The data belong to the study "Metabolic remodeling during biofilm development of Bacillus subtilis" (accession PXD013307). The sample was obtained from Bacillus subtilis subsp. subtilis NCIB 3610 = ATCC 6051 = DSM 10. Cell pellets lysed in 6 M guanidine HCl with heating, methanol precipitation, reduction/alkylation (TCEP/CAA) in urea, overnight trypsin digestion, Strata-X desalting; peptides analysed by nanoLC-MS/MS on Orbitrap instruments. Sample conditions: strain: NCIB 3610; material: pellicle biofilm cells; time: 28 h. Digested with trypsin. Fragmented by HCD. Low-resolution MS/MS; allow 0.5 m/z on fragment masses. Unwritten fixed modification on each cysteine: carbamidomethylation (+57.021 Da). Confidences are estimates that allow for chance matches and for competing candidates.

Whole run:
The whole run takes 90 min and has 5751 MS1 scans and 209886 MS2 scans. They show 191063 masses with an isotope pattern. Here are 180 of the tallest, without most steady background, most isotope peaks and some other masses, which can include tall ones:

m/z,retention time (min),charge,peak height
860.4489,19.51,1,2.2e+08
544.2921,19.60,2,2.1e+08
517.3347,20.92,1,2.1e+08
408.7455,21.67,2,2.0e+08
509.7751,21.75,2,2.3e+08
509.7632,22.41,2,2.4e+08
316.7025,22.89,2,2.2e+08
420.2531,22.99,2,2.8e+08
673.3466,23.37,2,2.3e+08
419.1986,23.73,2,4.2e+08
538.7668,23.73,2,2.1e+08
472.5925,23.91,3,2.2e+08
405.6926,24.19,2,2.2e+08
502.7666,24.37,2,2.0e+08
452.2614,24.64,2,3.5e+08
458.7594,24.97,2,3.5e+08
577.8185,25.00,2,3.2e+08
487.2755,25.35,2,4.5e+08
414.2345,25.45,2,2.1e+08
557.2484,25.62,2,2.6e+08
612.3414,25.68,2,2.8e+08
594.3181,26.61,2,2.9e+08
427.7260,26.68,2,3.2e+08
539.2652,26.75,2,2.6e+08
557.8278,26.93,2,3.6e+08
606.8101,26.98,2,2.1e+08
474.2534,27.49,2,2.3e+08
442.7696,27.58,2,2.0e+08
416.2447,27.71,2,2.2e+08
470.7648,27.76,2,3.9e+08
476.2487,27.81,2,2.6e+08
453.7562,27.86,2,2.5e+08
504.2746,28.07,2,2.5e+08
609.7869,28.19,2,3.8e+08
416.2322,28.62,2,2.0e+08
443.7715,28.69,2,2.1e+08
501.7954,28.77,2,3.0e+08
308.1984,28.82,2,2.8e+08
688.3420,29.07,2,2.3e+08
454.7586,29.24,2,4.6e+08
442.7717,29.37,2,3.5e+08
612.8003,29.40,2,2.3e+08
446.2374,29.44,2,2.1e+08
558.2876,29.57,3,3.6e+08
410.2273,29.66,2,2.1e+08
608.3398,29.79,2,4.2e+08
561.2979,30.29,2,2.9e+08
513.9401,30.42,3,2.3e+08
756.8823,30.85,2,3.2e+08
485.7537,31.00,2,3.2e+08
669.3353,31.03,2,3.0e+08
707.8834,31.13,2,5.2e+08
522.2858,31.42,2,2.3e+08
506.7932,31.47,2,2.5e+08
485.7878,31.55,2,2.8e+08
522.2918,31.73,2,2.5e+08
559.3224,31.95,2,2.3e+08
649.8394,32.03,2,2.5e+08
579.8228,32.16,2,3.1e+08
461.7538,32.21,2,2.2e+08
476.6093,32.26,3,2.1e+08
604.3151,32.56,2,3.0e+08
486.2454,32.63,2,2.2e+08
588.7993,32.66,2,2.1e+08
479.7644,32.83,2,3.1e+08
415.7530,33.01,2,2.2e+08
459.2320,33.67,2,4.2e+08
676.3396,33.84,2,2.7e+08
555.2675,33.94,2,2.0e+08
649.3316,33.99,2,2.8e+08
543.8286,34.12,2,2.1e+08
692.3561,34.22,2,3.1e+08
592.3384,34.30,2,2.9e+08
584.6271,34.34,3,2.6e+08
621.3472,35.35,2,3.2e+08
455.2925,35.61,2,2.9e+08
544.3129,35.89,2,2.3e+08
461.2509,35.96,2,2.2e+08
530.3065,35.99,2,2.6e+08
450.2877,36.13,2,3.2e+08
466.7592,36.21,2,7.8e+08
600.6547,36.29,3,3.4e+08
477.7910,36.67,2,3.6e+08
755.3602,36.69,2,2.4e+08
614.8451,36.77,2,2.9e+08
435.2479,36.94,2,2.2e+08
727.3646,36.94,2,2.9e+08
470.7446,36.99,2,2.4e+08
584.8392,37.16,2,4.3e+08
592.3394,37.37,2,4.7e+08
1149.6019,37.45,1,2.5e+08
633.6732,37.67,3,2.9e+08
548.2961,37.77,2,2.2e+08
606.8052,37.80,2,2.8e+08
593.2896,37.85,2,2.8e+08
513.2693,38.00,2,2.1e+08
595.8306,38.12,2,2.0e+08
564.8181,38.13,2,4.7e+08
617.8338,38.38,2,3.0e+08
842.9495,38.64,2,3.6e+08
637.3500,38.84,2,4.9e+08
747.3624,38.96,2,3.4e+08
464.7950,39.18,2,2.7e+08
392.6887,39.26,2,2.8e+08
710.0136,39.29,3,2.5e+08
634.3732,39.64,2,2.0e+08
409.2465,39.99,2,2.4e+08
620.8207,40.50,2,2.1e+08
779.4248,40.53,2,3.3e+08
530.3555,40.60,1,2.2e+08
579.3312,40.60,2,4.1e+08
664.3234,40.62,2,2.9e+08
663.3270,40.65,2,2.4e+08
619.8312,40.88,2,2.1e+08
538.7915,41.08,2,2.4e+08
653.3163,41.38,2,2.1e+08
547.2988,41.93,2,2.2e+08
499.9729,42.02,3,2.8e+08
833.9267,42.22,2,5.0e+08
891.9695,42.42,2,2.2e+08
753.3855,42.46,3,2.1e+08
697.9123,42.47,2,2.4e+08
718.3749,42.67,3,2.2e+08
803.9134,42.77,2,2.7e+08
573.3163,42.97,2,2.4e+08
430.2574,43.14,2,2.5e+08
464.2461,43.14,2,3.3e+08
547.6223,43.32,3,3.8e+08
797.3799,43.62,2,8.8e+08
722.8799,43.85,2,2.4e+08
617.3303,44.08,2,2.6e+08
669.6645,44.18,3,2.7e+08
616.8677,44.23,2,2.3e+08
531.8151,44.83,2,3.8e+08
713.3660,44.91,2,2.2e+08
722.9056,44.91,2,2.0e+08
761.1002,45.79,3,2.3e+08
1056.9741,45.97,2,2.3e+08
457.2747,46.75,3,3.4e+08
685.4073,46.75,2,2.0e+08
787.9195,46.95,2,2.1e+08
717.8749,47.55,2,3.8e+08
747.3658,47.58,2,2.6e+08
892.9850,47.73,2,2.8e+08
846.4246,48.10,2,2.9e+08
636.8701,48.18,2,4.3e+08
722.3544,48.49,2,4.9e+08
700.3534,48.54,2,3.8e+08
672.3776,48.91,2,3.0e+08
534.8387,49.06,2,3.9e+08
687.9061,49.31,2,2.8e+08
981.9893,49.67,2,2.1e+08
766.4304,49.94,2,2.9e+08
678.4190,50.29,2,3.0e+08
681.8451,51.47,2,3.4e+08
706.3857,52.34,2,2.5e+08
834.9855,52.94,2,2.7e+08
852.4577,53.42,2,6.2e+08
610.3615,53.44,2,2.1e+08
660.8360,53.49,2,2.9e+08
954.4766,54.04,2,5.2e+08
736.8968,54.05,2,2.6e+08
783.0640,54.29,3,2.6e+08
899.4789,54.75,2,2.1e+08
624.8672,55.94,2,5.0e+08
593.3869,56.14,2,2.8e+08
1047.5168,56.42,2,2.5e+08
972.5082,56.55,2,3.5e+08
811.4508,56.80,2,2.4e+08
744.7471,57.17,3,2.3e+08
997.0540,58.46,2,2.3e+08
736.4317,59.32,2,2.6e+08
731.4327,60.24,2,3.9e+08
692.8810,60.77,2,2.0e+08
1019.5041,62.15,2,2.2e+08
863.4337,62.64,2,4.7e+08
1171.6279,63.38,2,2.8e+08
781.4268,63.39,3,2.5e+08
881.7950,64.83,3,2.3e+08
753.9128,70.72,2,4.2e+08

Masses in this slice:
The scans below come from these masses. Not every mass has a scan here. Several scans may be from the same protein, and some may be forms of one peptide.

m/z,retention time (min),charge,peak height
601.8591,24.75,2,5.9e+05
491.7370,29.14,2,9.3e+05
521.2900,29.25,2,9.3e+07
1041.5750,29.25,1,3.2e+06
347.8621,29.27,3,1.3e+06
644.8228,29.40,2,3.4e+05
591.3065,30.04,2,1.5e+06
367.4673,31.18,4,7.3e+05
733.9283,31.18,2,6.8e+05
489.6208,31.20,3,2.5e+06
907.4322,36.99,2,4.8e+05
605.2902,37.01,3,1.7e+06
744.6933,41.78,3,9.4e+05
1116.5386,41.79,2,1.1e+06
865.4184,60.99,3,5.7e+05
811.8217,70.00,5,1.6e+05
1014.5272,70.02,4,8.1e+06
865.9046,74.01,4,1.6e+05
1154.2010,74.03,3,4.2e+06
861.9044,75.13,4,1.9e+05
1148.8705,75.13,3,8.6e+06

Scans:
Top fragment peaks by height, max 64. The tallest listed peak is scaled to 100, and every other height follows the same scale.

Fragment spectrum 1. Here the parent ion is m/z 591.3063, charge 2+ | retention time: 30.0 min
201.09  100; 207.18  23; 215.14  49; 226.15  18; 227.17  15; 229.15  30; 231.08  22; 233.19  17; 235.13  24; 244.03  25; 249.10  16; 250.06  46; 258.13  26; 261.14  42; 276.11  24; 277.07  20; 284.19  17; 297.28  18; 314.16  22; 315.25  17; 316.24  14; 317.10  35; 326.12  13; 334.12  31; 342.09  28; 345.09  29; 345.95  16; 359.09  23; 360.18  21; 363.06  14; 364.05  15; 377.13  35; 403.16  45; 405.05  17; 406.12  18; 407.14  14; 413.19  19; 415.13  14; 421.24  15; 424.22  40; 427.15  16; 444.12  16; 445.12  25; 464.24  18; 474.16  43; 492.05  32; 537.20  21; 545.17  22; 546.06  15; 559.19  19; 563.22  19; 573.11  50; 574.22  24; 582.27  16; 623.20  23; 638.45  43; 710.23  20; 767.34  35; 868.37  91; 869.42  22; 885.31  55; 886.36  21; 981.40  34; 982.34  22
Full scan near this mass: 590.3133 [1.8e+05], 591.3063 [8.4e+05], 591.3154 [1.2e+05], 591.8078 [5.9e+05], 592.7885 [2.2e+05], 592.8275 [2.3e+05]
Assigned peaks: [(261.14, "y2 +NK"), (424.22, "y3 +Y"), (537.20, "y4 +L"), (638.45, "y5 +T"), (767.34, "y6 +E"), (868.37, "y7 +T"), (981.40, "y8 +I"), (201.09, "b2 +AE"), (314.16, "b3 +I"), (415.13, "b4 +T"), (582.27, "prec-H2O++"), (869.42, "y7 13C"), (982.34, "y8 13C")]
Candidate: AEITETLYNK (prob. 0.99)

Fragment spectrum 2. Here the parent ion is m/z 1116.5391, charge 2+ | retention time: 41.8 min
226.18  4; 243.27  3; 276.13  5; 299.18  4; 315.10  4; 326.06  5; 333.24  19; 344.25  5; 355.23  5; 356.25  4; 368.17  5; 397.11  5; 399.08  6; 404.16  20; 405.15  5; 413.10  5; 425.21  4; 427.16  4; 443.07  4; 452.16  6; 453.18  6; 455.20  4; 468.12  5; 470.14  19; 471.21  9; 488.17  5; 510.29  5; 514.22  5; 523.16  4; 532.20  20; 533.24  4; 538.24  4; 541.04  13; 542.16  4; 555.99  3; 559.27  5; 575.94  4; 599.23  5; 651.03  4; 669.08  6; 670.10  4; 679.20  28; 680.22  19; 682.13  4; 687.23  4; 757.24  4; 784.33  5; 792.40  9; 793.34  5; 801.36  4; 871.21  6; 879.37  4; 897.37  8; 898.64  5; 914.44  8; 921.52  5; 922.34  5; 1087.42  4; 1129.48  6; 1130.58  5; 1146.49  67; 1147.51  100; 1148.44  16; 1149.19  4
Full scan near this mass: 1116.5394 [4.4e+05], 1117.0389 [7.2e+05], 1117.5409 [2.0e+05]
Assigned peaks: [(276.13, "y2 +TR"), (333.24, "y3 +G"), (404.16, "y4 +A"), (532.20, "y5 +Q"), (679.20, "y6 +F"), (792.40, "y7 +I"), (921.52, "y8 +E"), (1146.49, "y10 +PQ"), (488.17, "b7"), (559.27, "b8 +A"), (687.23, "b9 +Q"), (801.36, "b10 +N"), (914.44, "b11 +I"), (315.10, "y3-H2O"), (514.22, "y5-H2O"), (1129.48, "y10-NH3"), (399.08, "b6-H2O"), (470.14, "b7-H2O"), (541.04, "b8-H2O"), (784.33, "b10-NH3"), (897.37, "b11-NH3"), (405.15, "y4 13C"), (533.24, "y5 13C"), (542.16, "b8-H2O 13C"), (793.34, "y7 13C"), (1130.58, "y10-NH3 13C")]
Candidate: GSAGSGAAQNIGDPQEIFQAGTR (prob. 0.99)

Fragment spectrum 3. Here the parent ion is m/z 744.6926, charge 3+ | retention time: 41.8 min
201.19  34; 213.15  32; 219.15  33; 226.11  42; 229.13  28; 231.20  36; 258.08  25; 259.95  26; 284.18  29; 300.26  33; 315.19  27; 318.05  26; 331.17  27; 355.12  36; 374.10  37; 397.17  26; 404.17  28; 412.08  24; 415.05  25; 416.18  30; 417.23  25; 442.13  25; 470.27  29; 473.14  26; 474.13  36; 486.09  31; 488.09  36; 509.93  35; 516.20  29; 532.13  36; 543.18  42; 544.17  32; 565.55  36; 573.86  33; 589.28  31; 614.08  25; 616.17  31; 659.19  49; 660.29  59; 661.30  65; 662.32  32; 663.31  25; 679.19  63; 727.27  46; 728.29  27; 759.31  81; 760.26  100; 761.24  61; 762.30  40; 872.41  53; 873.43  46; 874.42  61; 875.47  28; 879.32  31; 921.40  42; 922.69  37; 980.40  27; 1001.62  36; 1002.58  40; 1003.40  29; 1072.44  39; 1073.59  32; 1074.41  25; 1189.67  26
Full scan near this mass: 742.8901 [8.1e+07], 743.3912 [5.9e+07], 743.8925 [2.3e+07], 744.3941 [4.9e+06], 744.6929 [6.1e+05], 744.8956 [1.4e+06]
Same neutral mass as scan 2, at another charge and at about the same time. Recurring here: that scan's b7, y4, y5, y6 and y8.
Assigned peaks: [(404.17, "y4"), (532.13, "y5 +Q"), (679.19, "y6 +F"), (921.40, "y8 +EI"), (573.86, "y10++ +PQ"), (660.29, "y12++ +GD"), (980.40, "y19++"), (488.09, "b7"), (486.09, "b12++"), (258.08, "y2-H2O"), (315.19, "y3-H2O")]
Candidate: GSAGSGAAQNIGDPQEIFQAGTR (prob. 0.90)

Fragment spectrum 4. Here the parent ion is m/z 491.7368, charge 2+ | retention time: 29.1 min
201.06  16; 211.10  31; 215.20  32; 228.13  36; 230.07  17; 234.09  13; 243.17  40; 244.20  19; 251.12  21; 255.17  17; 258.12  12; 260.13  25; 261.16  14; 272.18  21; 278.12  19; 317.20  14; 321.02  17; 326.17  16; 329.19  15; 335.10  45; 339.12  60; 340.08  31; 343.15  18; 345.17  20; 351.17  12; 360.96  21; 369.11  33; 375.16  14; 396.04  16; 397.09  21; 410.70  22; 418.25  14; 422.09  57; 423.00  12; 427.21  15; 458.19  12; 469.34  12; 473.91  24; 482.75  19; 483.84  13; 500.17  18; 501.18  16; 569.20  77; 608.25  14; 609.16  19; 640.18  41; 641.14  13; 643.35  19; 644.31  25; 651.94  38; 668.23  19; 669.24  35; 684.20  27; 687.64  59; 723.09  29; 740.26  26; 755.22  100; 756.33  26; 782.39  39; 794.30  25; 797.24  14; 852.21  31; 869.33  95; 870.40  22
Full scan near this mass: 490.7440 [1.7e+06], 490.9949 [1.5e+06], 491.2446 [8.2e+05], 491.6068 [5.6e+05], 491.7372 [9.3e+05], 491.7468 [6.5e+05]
Assigned peaks: [(278.12, "y2 +MK"), (335.10, "y3 +G"), (422.09, "y4 +S"), (569.20, "y5 +F"), (640.18, "y6 +A"), (755.22, "y7 +D"), (869.33, "y8 +N"), (228.13, "b2 +LN"), (343.15, "b3 +D"), (396.04, "b4-H2O"), (397.09, "b4-NH3"), (482.75, "prec-H2O++"), (423.00, "y4 13C"), (641.14, "y6 13C"), (756.33, "y7 13C"), (870.40, "y8 13C")]
Candidate: LNDAFSGMK (prob. 0.99)

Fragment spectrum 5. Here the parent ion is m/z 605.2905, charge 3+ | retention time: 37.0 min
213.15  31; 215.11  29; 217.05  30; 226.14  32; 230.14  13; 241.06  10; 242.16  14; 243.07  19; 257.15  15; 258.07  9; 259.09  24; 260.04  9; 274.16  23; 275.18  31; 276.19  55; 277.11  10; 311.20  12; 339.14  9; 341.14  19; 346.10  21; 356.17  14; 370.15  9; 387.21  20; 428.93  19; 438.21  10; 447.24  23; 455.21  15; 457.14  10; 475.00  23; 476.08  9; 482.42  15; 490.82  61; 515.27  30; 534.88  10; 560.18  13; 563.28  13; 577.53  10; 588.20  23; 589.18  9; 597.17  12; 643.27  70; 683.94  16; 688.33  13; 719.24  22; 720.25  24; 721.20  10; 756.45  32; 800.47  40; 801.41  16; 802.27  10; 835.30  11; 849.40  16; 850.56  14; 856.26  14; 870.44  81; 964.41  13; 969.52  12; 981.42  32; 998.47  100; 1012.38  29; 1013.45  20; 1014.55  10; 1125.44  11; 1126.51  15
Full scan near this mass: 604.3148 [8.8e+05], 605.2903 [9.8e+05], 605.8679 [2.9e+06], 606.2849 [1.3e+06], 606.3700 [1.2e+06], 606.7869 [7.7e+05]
Assigned peaks: [(275.18, "y2 +KK"), (447.24, "y4 +GD"), (720.25, "y6 +CL"), (849.40, "y7 +E"), (1012.38, "y8 +Y"), (1125.44, "y9 +L"), (563.28, "y9++"), (800.47, "y13++"), (215.11, "b2 +TI"), (257.15, "y2-H2O"), (274.16, "a3"), (560.18, "b5 or y5"), (721.20, "y6 13C"), (1013.45, "y8 13C")]
Candidate: TISEEELYECLGDKK (prob. 0.99)

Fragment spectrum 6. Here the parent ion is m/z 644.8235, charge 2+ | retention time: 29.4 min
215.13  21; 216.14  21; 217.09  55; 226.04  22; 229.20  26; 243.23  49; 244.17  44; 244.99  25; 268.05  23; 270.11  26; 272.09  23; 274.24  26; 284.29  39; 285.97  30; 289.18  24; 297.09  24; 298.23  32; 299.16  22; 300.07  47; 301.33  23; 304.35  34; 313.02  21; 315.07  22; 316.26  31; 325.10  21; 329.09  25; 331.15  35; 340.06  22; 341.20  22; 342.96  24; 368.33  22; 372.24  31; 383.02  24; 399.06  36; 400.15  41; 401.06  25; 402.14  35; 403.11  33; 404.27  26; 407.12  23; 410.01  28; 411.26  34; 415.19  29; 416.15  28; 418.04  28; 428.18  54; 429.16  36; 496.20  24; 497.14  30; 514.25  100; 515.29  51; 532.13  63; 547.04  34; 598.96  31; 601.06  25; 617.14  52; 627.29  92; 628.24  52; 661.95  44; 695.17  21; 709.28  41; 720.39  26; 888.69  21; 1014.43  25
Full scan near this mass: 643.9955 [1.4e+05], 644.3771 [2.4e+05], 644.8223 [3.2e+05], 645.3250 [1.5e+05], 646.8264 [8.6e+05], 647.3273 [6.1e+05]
Assigned peaks: none made
Candidate: no peptide assigned

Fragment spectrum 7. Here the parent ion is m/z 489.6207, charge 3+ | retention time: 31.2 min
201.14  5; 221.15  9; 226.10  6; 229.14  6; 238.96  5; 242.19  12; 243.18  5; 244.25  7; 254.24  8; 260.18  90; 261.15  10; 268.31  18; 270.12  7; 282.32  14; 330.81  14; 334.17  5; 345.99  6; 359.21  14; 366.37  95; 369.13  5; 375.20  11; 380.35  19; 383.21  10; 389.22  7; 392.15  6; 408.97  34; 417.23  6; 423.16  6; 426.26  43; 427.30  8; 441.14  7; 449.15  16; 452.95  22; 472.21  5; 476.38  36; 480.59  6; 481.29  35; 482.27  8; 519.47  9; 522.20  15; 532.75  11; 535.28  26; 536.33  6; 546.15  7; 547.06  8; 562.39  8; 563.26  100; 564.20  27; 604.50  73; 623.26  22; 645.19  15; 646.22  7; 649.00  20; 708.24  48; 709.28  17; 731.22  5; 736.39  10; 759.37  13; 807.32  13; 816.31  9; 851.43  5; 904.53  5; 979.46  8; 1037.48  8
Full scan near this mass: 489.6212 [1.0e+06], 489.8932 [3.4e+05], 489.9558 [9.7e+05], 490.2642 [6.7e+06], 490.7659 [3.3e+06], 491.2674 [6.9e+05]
Assigned peaks: [(260.18, "y2 +LK"), (375.20, "y3 +D"), (708.24, "y6 +GYI"), (807.32, "y7 +V"), (904.53, "y8 +P"), (452.95, "y8++"), (649.00, "y11++ +VRH"), (270.12, "b3 +GIV"), (426.26, "b4 +R"), (563.26, "b5 +H"), (282.32, "b5++"), (330.81, "b6++ +P"), (759.37, "b7 +V"), (380.35, "b7++"), (816.31, "b8 +G"), (408.97, "b8++"), (979.46, "b9 +Y"), (547.06, "b10++ +I"), (604.50, "b11++ +D"), (546.15, "b5-NH3"), (481.29, "b9-H2O++"), (535.28, "a5"), (242.19, "a3 or y2-H2O"), (427.30, "b4 13C"), (564.20, "b5 13C"), (709.28, "y6 13C")]
Candidate: GIVRHPVGYIDLK (prob. 0.99)

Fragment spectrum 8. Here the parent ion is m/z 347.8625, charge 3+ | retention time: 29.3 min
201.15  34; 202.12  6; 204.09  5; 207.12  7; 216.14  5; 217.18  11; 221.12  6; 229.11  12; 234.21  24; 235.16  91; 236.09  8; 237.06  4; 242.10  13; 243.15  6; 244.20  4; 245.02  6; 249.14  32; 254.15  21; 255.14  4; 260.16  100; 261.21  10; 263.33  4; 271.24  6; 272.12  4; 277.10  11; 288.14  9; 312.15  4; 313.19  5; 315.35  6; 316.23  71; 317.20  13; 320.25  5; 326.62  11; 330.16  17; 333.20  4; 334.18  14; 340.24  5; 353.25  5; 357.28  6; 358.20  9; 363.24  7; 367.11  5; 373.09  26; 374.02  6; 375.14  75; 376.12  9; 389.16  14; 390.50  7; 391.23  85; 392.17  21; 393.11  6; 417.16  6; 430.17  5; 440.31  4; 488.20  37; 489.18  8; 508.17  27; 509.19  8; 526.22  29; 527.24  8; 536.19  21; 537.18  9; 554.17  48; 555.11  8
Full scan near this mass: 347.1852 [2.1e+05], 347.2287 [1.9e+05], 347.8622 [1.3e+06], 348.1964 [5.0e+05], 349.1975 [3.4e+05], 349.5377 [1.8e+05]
Relative to scan 7, the neutral mass is about 425.27 Da lighter. The peaks in common include scan 7's y2 and y3. Moved by the same mass: scan 7's b8 to 391.23 (b4 here), b9 to 554.17 (b5 here).
Assigned peaks: [(260.16, "y2 +LK"), (375.14, "y3 +D"), (488.20, "y4 +I"), (235.16, "b2 +HP"), (391.23, "b4 +VG"), (554.17, "b5 +Y"), (358.20, "y3-NH3"), (207.12, "a2"), (334.18, "b3 or b6++"), (376.12, "y3 13C"), (392.17, "b4 13C"), (489.18, "y4 13C"), (555.11, "b5 13C")]
Candidate: HPVGYIDLK (prob. 0.99)

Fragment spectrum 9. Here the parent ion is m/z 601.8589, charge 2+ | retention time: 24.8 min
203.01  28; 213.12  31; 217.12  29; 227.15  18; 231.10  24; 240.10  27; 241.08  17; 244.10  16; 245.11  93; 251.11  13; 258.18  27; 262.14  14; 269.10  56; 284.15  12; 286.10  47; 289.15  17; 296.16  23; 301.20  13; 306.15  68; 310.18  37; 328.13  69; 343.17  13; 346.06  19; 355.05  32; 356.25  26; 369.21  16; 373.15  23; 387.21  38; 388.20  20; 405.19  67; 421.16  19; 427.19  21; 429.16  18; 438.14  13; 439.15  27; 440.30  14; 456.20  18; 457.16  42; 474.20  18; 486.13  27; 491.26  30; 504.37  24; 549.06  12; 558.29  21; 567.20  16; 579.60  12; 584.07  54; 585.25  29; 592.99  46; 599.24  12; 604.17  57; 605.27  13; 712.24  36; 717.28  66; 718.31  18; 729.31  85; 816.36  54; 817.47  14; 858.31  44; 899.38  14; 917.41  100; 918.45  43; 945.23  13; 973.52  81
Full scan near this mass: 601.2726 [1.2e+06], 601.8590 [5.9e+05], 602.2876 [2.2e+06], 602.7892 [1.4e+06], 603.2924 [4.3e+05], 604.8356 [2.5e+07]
Assigned peaks: [(387.21, "y3 +LVR"), (474.20, "y4 +S"), (258.18, "b2 +KE"), (729.31, "b6"), (816.36, "b7 +S"), (240.10, "b2-H2O"), (369.21, "b3-NH3 or y3-H2O"), (592.99, "prec-H2O++")]
Candidate: KEKTIESLVR (prob. 0.90)

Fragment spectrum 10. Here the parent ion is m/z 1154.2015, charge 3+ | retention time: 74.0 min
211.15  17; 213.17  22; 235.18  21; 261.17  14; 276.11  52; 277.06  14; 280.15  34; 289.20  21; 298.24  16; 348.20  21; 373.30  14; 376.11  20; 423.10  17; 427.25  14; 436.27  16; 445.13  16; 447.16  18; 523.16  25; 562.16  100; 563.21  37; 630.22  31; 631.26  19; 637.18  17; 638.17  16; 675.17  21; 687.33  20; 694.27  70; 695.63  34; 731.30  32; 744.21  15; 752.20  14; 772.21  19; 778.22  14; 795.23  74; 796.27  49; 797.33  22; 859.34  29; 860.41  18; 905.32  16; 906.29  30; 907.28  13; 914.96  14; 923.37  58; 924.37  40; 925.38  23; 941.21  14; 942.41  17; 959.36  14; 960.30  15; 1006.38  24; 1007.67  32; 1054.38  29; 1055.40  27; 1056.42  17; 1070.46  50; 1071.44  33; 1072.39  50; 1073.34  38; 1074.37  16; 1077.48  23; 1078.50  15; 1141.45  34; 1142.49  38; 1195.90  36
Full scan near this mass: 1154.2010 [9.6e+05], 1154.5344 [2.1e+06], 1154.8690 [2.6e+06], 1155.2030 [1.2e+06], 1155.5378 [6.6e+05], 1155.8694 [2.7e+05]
Assigned peaks: [(289.20, "y2 +NR"), (436.27, "y3 +M[Oxidation]"), (523.16, "y4 +S"), (637.18, "y5 +N"), (694.27, "y6 +G"), (795.23, "y7 +T"), (923.37, "y8 +Q"), (1070.46, "y9 +F"), (1141.45, "y10 +A"), (1007.67, "y18++"), (276.11, "b2 +FQ"), (423.10, "b3 +F"), (959.36, "b8"), (1072.39, "b9 +L"), (1195.90, "b21++"), (1054.38, "b9-H2O"), (796.27, "y7 13C"), (924.37, "y8 13C"), (1071.44, "y9 13C"), (1073.34, "b9 13C")]
Candidate: FQFSQSSFLPDYADPISFLEAFQTGNSM[Oxidation]NR (prob. 0.99)

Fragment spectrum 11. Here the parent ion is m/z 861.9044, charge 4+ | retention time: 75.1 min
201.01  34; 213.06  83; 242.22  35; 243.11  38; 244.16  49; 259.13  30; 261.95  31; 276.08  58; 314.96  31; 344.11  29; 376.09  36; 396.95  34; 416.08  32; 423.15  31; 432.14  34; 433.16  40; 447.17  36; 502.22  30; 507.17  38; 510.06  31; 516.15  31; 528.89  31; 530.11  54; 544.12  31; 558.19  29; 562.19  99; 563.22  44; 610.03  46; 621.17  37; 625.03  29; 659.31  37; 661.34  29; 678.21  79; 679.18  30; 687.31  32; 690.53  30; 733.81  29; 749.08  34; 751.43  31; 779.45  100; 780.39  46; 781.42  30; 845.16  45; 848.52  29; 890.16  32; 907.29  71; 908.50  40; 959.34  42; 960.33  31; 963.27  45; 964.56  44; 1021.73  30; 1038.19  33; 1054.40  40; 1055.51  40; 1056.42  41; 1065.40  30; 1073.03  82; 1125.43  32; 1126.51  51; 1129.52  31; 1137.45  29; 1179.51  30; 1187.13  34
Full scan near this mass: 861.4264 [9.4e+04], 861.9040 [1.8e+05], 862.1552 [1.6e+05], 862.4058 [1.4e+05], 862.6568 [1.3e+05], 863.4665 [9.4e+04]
Against scan 10, the neutral mass is about 15.99 Da lighter. Recurring here: scan 10's b2, b3 and b8. Moved by the same mass: that scan's y4 to 507.17, y5 to 621.17, y6 to 678.21, y8 to 907.29, y9 to 1054.40.
Assigned peaks: [(507.17, "y4"), (621.17, "y5 +N"), (678.21, "y6 +G"), (907.29, "y8 +QT"), (1054.40, "y9 +F"), (1125.43, "y10 +A"), (1187.13, "y21++"), (276.08, "b2 +FQ"), (423.15, "b3 +F"), (959.34, "b8"), (661.34, "y6-NH3"), (679.18, "y6 13C"), (960.33, "b8 13C")]
Candidate: FQFSQSSFLPDYADPISFLEAFQTGNSMNR (prob. 0.90)

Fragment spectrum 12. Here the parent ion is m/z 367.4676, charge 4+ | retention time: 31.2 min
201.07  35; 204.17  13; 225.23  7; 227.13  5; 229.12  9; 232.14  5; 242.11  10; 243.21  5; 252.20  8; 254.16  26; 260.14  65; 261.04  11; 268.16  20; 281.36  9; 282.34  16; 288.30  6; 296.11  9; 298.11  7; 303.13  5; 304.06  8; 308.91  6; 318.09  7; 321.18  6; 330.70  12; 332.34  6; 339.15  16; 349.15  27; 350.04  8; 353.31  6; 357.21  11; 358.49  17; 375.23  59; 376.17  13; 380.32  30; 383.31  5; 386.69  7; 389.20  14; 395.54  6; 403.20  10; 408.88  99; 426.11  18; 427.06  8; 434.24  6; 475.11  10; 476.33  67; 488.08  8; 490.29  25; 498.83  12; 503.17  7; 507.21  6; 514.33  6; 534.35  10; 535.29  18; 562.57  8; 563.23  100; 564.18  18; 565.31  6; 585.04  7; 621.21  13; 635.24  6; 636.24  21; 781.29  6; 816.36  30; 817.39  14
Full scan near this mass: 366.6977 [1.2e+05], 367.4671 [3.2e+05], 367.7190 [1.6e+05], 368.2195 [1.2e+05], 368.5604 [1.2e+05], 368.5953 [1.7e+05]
The same neutral mass as scan 7, in a different charge state and at about the same time. The peaks in common include scan 7's b5, b5++, b6++, b7++, b8, b8++, y2 and y3.
Assigned peaks: [(260.14, "y2 +LK"), (375.23, "y3 +D"), (426.11, "b4"), (563.23, "b5 +H"), (282.34, "b5++"), (330.70, "b6++ +P"), (380.32, "b7++ +V"), (816.36, "b8 +G"), (408.88, "b8++"), (490.29, "b9++ +Y"), (535.29, "a5"), (242.11, "a3 or y2-H2O"), (376.17, "y3 13C"), (564.18, "b5 13C"), (817.39, "b8 13C")]
Candidate: GIVRHPVGYIDLK (prob. 0.99)

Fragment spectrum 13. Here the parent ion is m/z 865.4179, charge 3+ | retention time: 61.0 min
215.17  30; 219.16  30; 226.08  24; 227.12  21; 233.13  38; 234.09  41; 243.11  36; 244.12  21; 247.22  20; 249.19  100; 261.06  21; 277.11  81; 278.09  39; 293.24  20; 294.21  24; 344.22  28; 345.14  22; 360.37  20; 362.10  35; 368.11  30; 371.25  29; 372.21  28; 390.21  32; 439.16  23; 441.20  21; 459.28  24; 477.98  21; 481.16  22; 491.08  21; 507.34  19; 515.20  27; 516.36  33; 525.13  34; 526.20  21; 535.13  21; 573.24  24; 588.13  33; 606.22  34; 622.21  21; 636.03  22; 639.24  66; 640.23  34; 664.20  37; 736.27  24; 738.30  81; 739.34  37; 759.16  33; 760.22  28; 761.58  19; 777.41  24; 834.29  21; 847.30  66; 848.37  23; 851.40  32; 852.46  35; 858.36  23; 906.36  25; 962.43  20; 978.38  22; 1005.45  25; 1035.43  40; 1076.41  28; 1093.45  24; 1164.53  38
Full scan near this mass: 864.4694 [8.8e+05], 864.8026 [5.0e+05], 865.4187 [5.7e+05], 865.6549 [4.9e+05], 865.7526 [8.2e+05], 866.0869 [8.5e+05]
Assigned peaks: [(234.09, "y2 +SK"), (362.10, "y3 +Q"), (525.13, "y4 +Y"), (639.24, "y5 +N"), (738.30, "y6 +V"), (851.40, "y7 +L"), (1093.45, "y9 +NQ"), (277.11, "b2 +LY"), (390.21, "b3 +I"), (491.08, "b4 +T"), (371.25, "b6++ +YS"), (978.38, "b16++"), (1035.43, "b17++ +N"), (344.22, "y3-H2O"), (622.21, "y5-NH3"), (249.19, "a2"), (640.23, "y5 13C"), (739.34, "y6 13C")]
Candidate: LYITYSELEEMENQLVNYQSK (prob. 0.98)

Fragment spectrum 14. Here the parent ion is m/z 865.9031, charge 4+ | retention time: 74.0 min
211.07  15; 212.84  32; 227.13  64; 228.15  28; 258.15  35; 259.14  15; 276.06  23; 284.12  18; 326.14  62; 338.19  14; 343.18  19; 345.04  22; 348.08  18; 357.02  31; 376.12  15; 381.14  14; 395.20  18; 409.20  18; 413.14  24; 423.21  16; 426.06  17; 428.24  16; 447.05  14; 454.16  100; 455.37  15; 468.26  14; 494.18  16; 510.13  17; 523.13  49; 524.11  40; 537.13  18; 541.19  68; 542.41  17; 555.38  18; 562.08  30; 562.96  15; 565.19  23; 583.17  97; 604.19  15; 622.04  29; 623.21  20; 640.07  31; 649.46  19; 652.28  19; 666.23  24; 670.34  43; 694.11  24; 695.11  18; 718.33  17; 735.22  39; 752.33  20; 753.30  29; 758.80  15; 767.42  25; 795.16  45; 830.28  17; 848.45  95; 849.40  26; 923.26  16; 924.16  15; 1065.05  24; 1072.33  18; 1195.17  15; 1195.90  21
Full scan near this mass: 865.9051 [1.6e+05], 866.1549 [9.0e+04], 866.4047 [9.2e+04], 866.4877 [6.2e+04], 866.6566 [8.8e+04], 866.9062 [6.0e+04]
Same neutral mass as scan 10, at another charge and at about the same time. Recurring here: that scan's b2, b3, b9, b21++, y4, y6, y7 and y8.
Assigned peaks: [(523.13, "y4"), (694.11, "y6 +GN"), (795.16, "y7 +T"), (923.26, "y8 +Q"), (1195.17, "y21++"), (276.06, "b2 +FQ"), (423.21, "b3 +F"), (510.13, "b4 +S"), (1072.33, "b9"), (1195.90, "b21++"), (395.20, "a3")]
Candidate: FQFSQSSFLPDYADPISFLEAFQTGNSM[Oxidation]NR (prob. 0.90)

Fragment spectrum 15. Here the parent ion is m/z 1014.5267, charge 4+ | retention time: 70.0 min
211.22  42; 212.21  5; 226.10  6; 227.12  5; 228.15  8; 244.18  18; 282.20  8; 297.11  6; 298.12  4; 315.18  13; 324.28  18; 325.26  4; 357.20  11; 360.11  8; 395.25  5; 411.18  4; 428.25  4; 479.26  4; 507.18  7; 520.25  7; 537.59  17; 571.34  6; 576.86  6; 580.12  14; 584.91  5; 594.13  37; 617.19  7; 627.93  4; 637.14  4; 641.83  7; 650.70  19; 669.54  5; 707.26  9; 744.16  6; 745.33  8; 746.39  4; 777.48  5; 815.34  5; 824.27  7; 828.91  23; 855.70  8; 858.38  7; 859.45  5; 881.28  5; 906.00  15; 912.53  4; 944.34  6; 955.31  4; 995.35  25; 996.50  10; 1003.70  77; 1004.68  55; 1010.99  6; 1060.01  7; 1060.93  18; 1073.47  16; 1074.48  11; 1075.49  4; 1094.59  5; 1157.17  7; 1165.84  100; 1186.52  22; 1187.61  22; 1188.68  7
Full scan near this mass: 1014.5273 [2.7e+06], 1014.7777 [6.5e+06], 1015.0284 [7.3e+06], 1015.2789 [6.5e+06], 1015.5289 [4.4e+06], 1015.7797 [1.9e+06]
Assigned peaks: [(617.19, "y5"), (745.33, "y6 +Q"), (858.38, "y7 +L"), (995.35, "y8 +H"), (1094.59, "y9 +V"), (1003.70, "y16++"), (1060.01, "y17++ +I"), (479.26, "b4"), (815.34, "b7 +HQA"), (944.34, "b8 +E"), (1073.47, "b9 +E"), (537.59, "b9++"), (1186.52, "b10 +L"), (594.13, "b10++"), (650.70, "b11++ +L"), (828.91, "b14++ +INE"), (912.53, "b16++ +AP"), (228.15, "y2-H2O"), (357.20, "y3-NH3"), (707.26, "y17+++ or b12++"), (746.39, "y6 13C"), (859.45, "y7 13C"), (996.50, "y8 13C"), (1074.48, "b9 13C")]
Candidate: FSLMHQAEELLINEAPIIPVYFYNQVHLQNEQVK (prob. 0.99)

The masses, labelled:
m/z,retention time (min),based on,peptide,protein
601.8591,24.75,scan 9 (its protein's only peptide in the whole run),KEKTIESLVR,yfkC (rests on one peptide)
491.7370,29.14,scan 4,LNDAFSGMK,bmr3
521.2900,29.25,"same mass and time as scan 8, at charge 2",HPVGYIDLK,dppE
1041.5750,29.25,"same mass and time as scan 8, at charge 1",HPVGYIDLK,dppE
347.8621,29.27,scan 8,HPVGYIDLK,dppE
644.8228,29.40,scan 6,unknown,-
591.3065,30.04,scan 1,AEITETLYNK,yopR
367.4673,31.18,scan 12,GIVRHPVGYIDLK,dppE
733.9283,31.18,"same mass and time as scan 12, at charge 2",GIVRHPVGYIDLK,dppE
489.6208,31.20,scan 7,GIVRHPVGYIDLK,dppE
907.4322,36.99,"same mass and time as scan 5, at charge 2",TISEEELYECLGDKK,yopR
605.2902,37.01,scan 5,TISEEELYECLGDKK,yopR
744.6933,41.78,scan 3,GSAGSGAAQNIGDPQEIFQAGTR,bmr3
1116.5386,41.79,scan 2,GSAGSGAAQNIGDPQEIFQAGTR,bmr3
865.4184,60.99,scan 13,LYITYSELEEMENQLVNYQSK,yopR
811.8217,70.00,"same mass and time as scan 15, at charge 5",FSLMHQAEELLINEAPIIPVYFYNQVHLQNEQVK,dppE
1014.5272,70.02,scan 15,FSLMHQAEELLINEAPIIPVYFYNQVHLQNEQVK,dppE
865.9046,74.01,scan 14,FQFSQSSFLPDYADPISFLEAFQTGNSM[Oxidation]NR,dppE
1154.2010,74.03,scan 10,FQFSQSSFLPDYADPISFLEAFQTGNSM[Oxidation]NR,dppE
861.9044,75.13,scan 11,FQFSQSSFLPDYADPISFLEAFQTGNSMNR,dppE
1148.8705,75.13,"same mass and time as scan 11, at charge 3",FQFSQSSFLPDYADPISFLEAFQTGNSMNR,dppE

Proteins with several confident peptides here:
- Scans 1, 5 and 13: 3 peptides of SPbeta prophage-derived uncharacterized protein YopR (yopR, O34558). These scans cover residues 29-38 and 92-127 of its 325 residues.
- Scans 2, 3 and 4: 2 peptides of Multidrug resistance protein 3 (bmr3, P96712). These scans cover residues 425-456 of its 512 residues.
- Scans 7, 8, 10, 11, 12, 14 and 15: 4 peptides of Dipeptide-binding protein DppE (dppE, P26906). These scans cover residues 438-467 and 492-538 of its 543 residues.